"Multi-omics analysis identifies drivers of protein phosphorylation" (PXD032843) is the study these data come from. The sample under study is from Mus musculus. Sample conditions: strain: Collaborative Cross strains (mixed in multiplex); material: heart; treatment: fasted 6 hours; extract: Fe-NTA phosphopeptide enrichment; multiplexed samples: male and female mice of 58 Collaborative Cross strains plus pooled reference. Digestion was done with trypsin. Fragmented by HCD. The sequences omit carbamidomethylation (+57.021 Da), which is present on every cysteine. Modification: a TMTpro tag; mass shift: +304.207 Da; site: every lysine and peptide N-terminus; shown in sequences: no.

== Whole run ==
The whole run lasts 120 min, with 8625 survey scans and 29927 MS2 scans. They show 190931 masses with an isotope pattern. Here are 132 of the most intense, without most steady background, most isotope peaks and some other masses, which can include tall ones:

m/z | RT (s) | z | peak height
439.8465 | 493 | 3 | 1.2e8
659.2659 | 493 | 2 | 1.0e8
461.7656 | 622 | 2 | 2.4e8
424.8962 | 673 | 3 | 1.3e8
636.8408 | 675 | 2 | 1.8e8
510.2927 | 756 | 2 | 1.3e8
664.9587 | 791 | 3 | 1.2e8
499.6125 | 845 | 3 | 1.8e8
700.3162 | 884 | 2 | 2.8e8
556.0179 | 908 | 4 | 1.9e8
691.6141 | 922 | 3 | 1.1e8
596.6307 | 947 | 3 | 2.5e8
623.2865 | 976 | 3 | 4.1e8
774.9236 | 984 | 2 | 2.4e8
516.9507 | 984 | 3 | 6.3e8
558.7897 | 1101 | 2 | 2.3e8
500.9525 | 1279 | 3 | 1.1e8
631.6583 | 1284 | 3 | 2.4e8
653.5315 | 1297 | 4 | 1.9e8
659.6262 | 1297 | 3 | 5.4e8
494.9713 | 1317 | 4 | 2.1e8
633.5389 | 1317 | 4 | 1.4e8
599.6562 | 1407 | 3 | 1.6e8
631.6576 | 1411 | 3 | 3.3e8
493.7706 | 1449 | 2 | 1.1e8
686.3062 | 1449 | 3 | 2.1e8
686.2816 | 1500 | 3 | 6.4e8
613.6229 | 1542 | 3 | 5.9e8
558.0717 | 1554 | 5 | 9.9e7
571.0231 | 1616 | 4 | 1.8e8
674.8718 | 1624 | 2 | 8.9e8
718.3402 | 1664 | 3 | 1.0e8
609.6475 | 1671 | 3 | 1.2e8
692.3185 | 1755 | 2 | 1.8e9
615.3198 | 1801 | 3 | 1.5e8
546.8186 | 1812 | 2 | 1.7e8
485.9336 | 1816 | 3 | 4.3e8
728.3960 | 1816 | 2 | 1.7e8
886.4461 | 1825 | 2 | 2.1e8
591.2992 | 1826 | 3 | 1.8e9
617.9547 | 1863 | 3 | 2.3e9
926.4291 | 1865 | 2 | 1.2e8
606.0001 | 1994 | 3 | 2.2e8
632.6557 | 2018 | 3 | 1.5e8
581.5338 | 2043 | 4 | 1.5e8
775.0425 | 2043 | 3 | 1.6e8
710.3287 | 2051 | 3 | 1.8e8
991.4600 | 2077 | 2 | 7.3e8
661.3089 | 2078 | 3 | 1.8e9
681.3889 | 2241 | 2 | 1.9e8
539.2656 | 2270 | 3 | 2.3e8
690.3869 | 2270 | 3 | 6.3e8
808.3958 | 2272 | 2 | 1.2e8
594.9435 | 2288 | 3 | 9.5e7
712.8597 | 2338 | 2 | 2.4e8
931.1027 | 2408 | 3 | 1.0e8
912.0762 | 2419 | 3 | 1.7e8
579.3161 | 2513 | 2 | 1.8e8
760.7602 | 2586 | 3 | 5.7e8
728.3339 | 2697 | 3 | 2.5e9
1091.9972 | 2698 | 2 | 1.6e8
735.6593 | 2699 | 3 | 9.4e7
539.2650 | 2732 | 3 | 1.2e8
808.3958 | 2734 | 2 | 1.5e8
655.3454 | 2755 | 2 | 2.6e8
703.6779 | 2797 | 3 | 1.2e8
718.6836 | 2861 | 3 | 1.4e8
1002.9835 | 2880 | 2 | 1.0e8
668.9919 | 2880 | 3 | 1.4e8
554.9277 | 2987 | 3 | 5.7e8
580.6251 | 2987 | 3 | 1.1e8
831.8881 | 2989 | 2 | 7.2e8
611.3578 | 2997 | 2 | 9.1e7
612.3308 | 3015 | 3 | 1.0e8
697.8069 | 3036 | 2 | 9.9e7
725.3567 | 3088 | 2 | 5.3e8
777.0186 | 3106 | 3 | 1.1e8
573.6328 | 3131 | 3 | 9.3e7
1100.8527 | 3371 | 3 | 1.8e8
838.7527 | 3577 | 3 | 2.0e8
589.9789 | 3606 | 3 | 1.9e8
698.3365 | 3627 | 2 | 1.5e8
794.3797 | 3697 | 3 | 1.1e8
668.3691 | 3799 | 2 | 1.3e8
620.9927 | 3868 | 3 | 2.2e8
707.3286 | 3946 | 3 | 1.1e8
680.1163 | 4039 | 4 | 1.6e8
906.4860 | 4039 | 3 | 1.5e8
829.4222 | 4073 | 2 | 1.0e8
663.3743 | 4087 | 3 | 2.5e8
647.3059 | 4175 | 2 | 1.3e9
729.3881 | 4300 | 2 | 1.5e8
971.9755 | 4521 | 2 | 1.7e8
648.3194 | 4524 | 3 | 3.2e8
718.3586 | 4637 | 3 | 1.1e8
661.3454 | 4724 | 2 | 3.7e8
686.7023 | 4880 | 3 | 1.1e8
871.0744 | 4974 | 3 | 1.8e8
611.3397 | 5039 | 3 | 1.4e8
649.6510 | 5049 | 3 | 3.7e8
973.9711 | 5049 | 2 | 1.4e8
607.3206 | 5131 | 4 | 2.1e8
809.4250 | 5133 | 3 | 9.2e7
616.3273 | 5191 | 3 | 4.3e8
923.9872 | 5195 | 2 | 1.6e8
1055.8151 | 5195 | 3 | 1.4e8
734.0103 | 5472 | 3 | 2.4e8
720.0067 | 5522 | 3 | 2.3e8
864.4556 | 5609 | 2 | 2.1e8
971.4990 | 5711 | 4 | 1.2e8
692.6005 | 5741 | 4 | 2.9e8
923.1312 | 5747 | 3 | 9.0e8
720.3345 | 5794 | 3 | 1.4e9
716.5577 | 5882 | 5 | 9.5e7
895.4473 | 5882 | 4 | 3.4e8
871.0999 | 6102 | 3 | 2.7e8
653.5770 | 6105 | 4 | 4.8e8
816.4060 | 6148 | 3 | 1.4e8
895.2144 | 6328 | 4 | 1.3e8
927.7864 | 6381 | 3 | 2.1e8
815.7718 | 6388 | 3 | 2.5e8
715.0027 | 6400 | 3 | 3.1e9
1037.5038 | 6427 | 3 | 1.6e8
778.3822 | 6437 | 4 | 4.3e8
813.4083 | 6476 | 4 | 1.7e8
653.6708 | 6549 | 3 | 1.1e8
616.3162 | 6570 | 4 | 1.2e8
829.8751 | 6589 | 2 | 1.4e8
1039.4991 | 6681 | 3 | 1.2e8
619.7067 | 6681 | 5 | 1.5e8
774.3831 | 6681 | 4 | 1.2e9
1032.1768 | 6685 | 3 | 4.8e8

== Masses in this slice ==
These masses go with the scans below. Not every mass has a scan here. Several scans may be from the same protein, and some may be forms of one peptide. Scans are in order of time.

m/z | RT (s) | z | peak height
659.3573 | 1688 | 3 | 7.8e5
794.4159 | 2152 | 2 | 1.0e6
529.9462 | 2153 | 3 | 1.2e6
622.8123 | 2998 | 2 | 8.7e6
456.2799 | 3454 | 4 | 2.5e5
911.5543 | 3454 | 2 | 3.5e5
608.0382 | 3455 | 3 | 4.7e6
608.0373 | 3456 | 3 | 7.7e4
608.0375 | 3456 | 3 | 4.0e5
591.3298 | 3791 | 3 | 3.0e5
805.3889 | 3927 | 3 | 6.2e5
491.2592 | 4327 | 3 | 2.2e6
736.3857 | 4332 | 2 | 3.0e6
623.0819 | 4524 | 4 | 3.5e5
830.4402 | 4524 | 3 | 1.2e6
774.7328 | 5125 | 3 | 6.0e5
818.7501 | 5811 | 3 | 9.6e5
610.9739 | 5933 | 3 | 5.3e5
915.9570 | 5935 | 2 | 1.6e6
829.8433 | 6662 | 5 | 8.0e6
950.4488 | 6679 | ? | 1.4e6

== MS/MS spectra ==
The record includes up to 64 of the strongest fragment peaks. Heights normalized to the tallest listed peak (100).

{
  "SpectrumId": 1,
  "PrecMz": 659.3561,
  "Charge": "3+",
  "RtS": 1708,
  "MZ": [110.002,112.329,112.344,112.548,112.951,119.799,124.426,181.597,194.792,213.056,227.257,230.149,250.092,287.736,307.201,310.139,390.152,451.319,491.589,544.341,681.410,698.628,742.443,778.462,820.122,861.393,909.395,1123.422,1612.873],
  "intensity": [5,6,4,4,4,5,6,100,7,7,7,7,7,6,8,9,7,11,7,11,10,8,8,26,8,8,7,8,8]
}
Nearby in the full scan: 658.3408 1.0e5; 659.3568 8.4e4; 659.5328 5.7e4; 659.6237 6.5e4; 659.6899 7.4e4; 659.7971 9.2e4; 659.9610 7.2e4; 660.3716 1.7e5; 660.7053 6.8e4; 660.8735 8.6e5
Suggested sequence: no reliable match

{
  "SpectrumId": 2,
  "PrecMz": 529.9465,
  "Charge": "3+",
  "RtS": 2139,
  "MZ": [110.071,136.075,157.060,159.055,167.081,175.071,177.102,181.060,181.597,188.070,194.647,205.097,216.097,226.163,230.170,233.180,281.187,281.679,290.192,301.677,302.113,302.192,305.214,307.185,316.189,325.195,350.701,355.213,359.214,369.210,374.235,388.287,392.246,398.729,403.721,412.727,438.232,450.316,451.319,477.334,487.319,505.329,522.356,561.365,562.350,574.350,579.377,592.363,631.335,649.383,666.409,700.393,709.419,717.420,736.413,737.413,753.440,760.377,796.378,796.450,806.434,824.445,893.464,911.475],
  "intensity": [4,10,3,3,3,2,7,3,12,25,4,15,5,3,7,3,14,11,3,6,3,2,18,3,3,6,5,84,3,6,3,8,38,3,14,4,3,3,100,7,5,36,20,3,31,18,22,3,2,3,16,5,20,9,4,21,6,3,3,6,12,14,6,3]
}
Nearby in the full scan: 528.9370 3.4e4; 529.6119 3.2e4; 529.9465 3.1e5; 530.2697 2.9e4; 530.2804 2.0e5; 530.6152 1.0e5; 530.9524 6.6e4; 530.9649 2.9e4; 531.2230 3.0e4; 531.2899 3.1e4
Suggested sequence: SIS[+79.9663]YSSQK
Certainty: confident, 99%
Close rivals: none
Protein: Palmitoyltransferase ZDHHC5 (Zdhhc5, Q8VDZ4)
Marked peaks: Y immonium at 136.075; int SS-H2O at 157.060; int SS at 175.071; int SQ at 216.097; y1++ at 226.163; y2-NH3++ at 281.679; y2++ at 290.192; intact tag at 305.214; y3-NH3++ at 325.195; b1 at 392.246; y1 at 451.319; a2 at 477.334; b2-H2O at 487.319; b2 at 505.329; y2-H2O at 561.365; y2-NH3 at 562.350; b3-H3PO4 at 574.350; y2 at 579.377; y3-NH3 at 649.383; y3 at 666.409; y4-NH3 at 736.413; b4-H3PO4 at 737.413; y4 at 753.440; b5-H3PO4 at 824.445; b6-H3PO4 at 911.475

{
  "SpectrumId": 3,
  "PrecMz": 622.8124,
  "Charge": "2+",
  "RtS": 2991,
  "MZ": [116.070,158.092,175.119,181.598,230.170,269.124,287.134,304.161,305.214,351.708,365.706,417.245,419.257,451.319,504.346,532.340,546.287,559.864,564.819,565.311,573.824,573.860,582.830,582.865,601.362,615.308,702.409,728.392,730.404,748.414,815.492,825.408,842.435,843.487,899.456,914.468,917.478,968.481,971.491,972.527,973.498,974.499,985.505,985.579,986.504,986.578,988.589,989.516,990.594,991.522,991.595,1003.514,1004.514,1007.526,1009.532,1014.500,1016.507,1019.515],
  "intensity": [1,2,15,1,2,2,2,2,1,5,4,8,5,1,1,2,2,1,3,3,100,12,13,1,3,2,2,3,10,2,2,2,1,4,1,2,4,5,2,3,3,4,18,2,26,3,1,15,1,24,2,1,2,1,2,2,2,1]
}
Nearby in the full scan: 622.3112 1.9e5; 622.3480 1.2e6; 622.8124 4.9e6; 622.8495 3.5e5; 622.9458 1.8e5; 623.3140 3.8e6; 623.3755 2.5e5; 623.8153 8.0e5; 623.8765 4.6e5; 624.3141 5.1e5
Suggested sequence: NLS[+79.9663]ELER
Certainty: confident, 98%
Close rivals: none
Protein: a variant or close relative of Titin (Ttn, A2ASS6)
Marked peaks: y1-NH3 at 158.092; y1 at 175.119; y2-NH3 at 287.134; y2 at 304.161; intact tag at 305.214; y3 at 417.245; b1 at 419.257; a2 at 504.346; b2 at 532.340; y4 at 546.287; precursor-H3PO4++ at 573.824; b3-H3PO4 at 601.362; y5-H3PO4 at 615.308; y6-H3PO4 at 728.392; b4-H3PO4 at 730.404; b5-H3PO4 at 843.487; b6-H3PO4 at 972.527

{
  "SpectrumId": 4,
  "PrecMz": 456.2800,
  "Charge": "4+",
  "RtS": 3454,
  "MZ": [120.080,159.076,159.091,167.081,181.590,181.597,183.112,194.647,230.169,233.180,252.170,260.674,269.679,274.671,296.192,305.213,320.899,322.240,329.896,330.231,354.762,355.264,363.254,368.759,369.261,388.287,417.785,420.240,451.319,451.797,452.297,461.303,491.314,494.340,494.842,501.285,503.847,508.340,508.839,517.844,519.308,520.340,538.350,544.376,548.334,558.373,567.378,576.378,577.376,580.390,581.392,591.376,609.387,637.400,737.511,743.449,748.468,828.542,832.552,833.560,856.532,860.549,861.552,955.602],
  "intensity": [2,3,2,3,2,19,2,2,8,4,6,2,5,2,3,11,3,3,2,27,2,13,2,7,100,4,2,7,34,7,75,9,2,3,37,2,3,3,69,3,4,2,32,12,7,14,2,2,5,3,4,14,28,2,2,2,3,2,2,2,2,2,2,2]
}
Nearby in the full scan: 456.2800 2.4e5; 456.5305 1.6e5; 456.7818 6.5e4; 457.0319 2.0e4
Suggested sequence: KPS[+79.9663]LVASK
Certainty: confident, 99%
Close rivals: none
Protein: cAMP-regulated phosphoprotein 19 (Arpp19, P56212)
Marked peaks: int AS at 159.076; y2-H2O++ at 260.674; y2++ at 269.679; y3-H2O++ at 296.192; intact tag at 305.213; b1++ at 369.261; b2++ at 417.785; y1 at 451.319; b3-H3PO4++ at 452.297; b3++ at 501.285; b4-H3PO4++ at 508.839; y2-H2O at 520.340; y2 at 538.350; b5-H3PO4++ at 558.373; y3-H2O at 591.376; y3 at 609.387; b1 at 737.511

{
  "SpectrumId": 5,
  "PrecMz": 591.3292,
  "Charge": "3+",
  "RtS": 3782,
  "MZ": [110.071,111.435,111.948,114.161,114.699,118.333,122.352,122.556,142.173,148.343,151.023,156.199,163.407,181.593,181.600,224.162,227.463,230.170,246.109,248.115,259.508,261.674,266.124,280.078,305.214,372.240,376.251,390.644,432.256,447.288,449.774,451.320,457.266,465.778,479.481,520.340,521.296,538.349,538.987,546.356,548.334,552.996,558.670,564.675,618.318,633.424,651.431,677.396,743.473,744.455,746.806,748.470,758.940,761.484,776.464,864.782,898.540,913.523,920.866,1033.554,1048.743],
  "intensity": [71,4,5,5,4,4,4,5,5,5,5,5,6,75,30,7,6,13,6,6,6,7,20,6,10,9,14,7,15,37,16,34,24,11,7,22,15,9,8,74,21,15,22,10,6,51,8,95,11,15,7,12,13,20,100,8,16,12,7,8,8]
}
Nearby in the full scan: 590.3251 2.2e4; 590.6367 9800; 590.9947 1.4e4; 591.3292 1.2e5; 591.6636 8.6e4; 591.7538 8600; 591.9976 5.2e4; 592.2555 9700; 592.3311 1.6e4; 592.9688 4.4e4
Suggested sequence: AAVMVHQLS[+79.9663]K
Certainty: confident, 99%
Close rivals: none
Protein: Catenin beta-1 (Ctnnb1, Q02248)
Marked peaks: H immonium at 110.071; int HQ at 266.124; intact tag at 305.214; b1 at 376.251; b2 at 447.288; y5-H3PO4++ at 449.774; y1 at 451.320; b6++ at 457.266; y2-H3PO4 at 520.340; b7++ at 521.296; b3 at 546.356; precursor-H3PO4+++ at 558.670; y2 at 618.318; y3-H3PO4 at 633.424; b4 at 677.396; a5 at 748.470; y4-H3PO4 at 761.484; b5 at 776.464; y5-H3PO4 at 898.540; b6 at 913.523

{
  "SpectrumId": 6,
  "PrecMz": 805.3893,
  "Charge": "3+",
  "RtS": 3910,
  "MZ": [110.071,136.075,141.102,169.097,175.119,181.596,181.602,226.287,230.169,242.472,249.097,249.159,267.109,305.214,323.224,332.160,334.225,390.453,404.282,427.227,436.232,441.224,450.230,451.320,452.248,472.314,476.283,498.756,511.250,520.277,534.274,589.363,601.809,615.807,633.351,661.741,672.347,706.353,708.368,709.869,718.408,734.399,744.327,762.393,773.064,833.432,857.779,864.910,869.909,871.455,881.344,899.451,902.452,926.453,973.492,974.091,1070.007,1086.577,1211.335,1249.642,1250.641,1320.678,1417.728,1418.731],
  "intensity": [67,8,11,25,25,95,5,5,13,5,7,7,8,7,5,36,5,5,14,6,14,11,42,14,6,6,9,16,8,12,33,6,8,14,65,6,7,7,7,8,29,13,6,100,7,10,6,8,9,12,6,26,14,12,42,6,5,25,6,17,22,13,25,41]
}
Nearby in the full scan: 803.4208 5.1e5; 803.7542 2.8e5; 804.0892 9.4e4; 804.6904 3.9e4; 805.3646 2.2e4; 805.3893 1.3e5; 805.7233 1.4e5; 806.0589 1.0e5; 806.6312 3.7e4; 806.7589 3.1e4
Suggested sequence: VNDEHPAYLAS[+79.9663]DEITTVR
Certainty: confident, 99%
Close rivals: none
Protein: Dynamin-like GTPase OPA1, mitochondrial (Opa1, P58281)
Marked peaks: H immonium at 110.071; Y immonium at 136.075; int PA-CO at 141.102; int PA at 169.097; y1 at 175.119; int EH-H2O at 249.097; int EH at 267.109; intact tag at 305.214; int PAY at 332.160; b1 at 404.282; b5-H2O++ at 441.224; b5++ at 450.230; y4 at 476.283; b6++ at 498.756; b7++ at 534.274; y5 at 589.363; b8++ at 615.807; b3 at 633.351; b9++ at 672.347; y6 at 718.408; a4 at 734.399; b4 at 762.393; y7 at 833.432; a5 at 871.455; b5 at 899.451; y8-H3PO4 at 902.452; y9-H3PO4 at 973.492; y10-H3PO4 at 1086.577; y11-H3PO4 at 1249.642; y11-H3PO4 isotope at 1250.641; y12-H3PO4 at 1320.678; y13-H3PO4 at 1417.728; y13-H3PO4 isotope at 1418.731

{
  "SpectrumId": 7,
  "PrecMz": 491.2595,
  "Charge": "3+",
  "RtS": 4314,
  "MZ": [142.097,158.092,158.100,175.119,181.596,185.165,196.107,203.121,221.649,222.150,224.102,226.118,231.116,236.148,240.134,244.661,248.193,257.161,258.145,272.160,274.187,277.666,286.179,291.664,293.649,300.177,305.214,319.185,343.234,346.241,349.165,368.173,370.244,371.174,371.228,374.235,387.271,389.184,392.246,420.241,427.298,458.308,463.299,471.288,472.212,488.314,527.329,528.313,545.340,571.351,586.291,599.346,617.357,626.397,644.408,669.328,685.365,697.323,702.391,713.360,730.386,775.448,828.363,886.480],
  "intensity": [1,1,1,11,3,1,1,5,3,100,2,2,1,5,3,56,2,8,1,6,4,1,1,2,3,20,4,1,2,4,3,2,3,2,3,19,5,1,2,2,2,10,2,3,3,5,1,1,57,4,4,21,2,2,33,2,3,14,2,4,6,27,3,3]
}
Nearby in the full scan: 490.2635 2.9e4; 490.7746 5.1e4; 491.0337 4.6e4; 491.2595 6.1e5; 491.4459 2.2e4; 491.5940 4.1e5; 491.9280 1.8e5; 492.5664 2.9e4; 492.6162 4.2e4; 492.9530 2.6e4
Suggested sequence: S[+79.9663]PQMVSAIVR
Certainty: confident, 99%
Close rivals: none
Protein: Catenin beta-1 (Ctnnb1, Q02248)
Marked peaks: y1-NH3 at 158.092; y1 at 175.119; int MV-CO at 203.121; int PQ at 226.118; int MV at 231.116; int VSA-H2O at 240.134; y2-NH3 at 257.161; int VSA at 258.145; int SAI at 272.160; y2 at 274.187; intact tag at 305.214; y3-NH3 at 370.244; int VSAI at 371.228; y3 at 387.271; int MVSA at 389.184; y4 at 458.308; b2-H3PO4 at 471.288; b1 at 472.212; y5-H2O at 527.329; y5-NH3 at 528.313; y5 at 545.340; b3-H3PO4 at 599.346; y6-H2O at 626.397; y6 at 644.408; a3 at 669.328; b3 at 697.323; b4-H3PO4 at 730.386; y7 at 775.448; b4 at 828.363; y8-NH3 at 886.480

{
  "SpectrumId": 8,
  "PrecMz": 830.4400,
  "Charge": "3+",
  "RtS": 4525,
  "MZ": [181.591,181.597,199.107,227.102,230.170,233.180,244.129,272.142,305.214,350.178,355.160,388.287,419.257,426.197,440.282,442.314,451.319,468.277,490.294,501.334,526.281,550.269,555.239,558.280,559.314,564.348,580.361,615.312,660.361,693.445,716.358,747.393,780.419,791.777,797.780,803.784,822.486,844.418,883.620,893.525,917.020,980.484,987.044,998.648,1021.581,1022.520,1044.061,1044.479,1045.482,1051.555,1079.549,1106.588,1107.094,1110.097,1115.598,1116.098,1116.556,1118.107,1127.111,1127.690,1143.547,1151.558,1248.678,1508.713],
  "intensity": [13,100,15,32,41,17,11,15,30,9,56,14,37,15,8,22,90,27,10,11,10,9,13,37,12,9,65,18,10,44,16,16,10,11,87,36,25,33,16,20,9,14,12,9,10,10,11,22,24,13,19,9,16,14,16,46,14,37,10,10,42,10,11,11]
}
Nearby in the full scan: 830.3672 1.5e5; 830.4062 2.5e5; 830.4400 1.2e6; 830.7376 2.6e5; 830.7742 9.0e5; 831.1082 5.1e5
Suggested sequence: NAS[+79.9663]TSFQELEDKK
Certainty: fairly confident, 90%
Close rivals: none
Protein: DnaJ homolog subfamily C member 2 (Dnajc2, P54103)
Marked peaks: intact tag at 305.214; b1 at 419.257; y2++ at 442.314; y1 at 451.319; b2 at 490.294; b3-H3PO4 at 559.314; y4++ at 564.348; b4-H3PO4 at 660.361; b5-H3PO4 at 747.393; precursor-H3PO4+++ at 797.780; y2 at 883.620; y10++ at 917.020; y12-H3PO4++ at 987.044; y3 at 998.648; b7-H3PO4 at 1022.520; y4 at 1127.690; b8-H3PO4 at 1151.558; b11-H3PO4 at 1508.713

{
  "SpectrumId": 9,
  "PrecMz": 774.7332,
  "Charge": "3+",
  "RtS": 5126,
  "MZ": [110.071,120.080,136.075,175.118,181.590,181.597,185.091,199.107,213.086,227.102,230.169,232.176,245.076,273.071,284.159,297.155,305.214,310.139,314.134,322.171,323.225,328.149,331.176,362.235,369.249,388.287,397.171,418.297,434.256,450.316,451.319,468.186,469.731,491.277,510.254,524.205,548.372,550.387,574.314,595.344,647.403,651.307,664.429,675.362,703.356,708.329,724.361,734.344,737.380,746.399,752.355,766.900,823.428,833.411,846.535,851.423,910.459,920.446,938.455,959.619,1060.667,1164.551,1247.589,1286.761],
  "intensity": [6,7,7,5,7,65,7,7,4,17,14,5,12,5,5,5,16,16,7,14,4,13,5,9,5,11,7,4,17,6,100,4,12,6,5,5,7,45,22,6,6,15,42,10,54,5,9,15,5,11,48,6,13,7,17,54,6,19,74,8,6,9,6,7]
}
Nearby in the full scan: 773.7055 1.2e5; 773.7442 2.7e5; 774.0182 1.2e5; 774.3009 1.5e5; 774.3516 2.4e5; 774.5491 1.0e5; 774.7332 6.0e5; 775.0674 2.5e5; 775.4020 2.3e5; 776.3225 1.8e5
Suggested sequence: EGCTVSPETIS[+79.9663]LNVK
Certainty: confident, 98%
Close rivals: none
Protein: Dynamin-like GTPase OPA1, mitochondrial (Opa1, P58281)
Marked peaks: int SP at 185.091; int PE-CO at 199.107; int PE at 227.102; int VSP at 284.159; intact tag at 305.214; int PET-H2O at 310.139; int SPE at 314.134; int PET at 328.149; b1 at 434.256; y1 at 451.319; b2 at 491.277; y2 at 550.387; y3-NH3 at 647.403; b3 at 651.307; y3 at 664.429; a4 at 724.361; b4-H2O at 734.344; b4 at 752.355; a5 at 823.428; b5-H2O at 833.411; y5-H3PO4 at 846.535; b5 at 851.423; a6 at 910.459; b6-H2O at 920.446; b6 at 938.455; y6-H3PO4 at 959.619; y7-H3PO4 at 1060.667; b8 at 1164.551; b9-H2O at 1247.589; y9-H3PO4 at 1286.761

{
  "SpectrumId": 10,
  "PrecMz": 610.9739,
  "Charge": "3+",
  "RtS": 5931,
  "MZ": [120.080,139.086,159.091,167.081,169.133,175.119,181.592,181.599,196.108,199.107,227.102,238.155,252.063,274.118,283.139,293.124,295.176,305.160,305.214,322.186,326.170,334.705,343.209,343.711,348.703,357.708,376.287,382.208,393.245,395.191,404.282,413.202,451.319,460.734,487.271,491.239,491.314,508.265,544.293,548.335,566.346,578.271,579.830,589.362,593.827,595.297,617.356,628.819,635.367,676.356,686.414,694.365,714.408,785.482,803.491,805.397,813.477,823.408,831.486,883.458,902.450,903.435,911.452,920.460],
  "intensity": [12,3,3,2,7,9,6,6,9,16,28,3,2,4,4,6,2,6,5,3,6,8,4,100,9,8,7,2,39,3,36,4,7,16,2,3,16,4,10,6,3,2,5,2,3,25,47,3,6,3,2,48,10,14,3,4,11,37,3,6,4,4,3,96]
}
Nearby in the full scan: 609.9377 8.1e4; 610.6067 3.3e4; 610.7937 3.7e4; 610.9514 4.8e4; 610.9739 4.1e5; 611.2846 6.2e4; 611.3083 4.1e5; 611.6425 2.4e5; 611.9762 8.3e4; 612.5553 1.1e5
Suggested sequence: VSGS[+79.9663]PVPEVSWFR
Certainty: confident, 99%
Close rivals: none
Protein: Titin (Ttn, A2ASS6)
Marked peaks: F immonium at 120.080; W immonium at 159.091; y1 at 175.119; int PE-CO at 199.107; int PE at 227.102; int SW at 274.118; y2-NH3 at 305.160; intact tag at 305.214; y2 at 322.186; int VPE at 326.170; a1 at 376.287; b1 at 404.282; int PEVS at 413.202; y7++ at 460.734; y3-NH3 at 491.239; b2 at 491.314; y3 at 508.265; b3 at 548.335; y4-NH3 at 578.271; y4 at 595.297; b4-H3PO4 at 617.356; y5-H2O at 676.356; y5 at 694.365; b5-H3PO4 at 714.408; y6-H2O at 805.397; b6-H3PO4 at 813.477; y6 at 823.408; a6 at 883.458; y7-H2O at 902.450; y7-NH3 at 903.435; b6 at 911.452; y7 at 920.460

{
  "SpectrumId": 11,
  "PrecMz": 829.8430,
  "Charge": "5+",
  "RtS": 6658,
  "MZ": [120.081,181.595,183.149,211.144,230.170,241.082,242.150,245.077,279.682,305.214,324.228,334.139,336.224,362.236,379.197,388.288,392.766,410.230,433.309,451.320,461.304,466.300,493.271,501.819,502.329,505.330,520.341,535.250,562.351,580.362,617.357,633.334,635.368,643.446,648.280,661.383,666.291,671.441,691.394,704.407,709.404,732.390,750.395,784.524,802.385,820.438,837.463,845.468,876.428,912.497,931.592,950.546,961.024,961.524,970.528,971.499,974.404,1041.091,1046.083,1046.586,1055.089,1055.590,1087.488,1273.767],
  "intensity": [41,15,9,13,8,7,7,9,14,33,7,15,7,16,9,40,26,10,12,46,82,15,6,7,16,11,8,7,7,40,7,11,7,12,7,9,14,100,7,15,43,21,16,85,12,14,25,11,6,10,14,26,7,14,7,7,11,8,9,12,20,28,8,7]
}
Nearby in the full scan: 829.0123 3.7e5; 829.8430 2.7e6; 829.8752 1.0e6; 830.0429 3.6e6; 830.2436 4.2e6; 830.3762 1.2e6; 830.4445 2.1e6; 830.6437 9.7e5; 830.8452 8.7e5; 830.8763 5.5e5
Suggested sequence: GVPIIFADELDDSKPPPSSS[+79.9663]MPLILQEEK
Certainty: doubtful, 25%
Close rivals: GVPIIFADELDDSKPPPS[+79.9663]SSMPLILQEEK (doubtful, 25%); GVPIIFADELDDSKPPPSS[+79.9663]SMPLILQEEK (doubtful, 25%); GVPIIFADELDDS[+79.9663]KPPPSSSMPLILQEEK (doubtful, 15%)
Protein: Dystroglycan 1 (Dag1, Q62165)
Marked peaks, assuming the first: F immonium at 120.081; int PI-CO at 183.149; int PI at 211.144; int LQ at 242.150; int DE at 245.077; intact tag at 305.214; int PII at 324.228; int FAD at 334.139; b1 at 362.236; int PPPS at 379.197; y4-H2O++ at 410.230; a2 at 433.309; y1 at 451.320; b2 at 461.304; int SK-H2O at 502.329; int SK at 520.341; y2-H2O at 562.351; y2 at 580.362; int DSK-H2O at 617.357; int DSK at 635.368; a4 at 643.446; b4 at 671.441; y3-H2O at 691.394; y3 at 709.404; int DDSK at 750.395; b5 at 784.524; y4-NH3 at 820.438; y4 at 837.463; b6 at 931.592; y5 at 950.546; b14-H2O++ at 1046.083; b14-H2O++ isotope at 1046.586; b14++ at 1055.089; b14++ isotope at 1055.590; y8 at 1273.767

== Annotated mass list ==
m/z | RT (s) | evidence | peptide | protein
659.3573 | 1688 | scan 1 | not assigned | -
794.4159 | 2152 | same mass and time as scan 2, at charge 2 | SIS[+79.9663]YSSQK | Zdhhc5
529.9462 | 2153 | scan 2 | SIS[+79.9663]YSSQK | Zdhhc5
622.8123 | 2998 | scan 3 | NLS[+79.9663]ELER | a variant or close relative of Ttn
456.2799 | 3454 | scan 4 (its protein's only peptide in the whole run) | KPS[+79.9663]LVASK | Arpp19 (rests on one peptide)
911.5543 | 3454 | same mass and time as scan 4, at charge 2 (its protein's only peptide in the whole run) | KPS[+79.9663]LVASK | Arpp19 (rests on one peptide)
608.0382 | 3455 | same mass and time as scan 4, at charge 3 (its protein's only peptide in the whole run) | KPS[+79.9663]LVASK | Arpp19 (rests on one peptide)
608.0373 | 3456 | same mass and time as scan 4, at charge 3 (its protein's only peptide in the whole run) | KPS[+79.9663]LVASK | Arpp19 (rests on one peptide)
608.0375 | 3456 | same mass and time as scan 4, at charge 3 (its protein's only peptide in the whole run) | KPS[+79.9663]LVASK | Arpp19 (rests on one peptide)
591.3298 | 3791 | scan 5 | AAVMVHQLS[+79.9663]K | Ctnnb1
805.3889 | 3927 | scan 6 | VNDEHPAYLAS[+79.9663]DEITTVR | Opa1
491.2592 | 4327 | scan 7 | S[+79.9663]PQMVSAIVR | Ctnnb1
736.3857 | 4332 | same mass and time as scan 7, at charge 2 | S[+79.9663]PQMVSAIVR | Ctnnb1
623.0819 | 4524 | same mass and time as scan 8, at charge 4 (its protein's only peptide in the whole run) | NAS[+79.9663]TSFQELEDKK | Dnajc2 (rests on one peptide)
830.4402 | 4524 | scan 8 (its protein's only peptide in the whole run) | NAS[+79.9663]TSFQELEDKK | Dnajc2 (rests on one peptide)
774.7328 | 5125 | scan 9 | EGCTVSPETIS[+79.9663]LNVK | Opa1
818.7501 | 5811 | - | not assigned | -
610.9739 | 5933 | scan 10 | VSGS[+79.9663]PVPEVSWFR | Ttn
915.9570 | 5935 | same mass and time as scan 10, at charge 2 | VSGS[+79.9663]PVPEVSWFR | Ttn
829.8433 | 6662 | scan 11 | GVPIIFADELDDSKPPPSSS[+79.9663]MPLILQEEK (site uncertain) | Dag1
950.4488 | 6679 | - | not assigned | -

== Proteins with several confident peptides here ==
- Scans 3 and 10: 2 peptides of Titin (Ttn, A2ASS6) or of its close relatives.
- Scans 5 and 7: 2 peptides of Catenin beta-1 (Ctnnb1, Q02248). These scans cover residues 171-180 and 191-200 of its 781 residues.
- Scans 6 and 9: 2 peptides of Dynamin-like GTPase OPA1, mitochondrial (Opa1, P58281). These scans cover residues 373-387 and 801-818 of its 960 residues.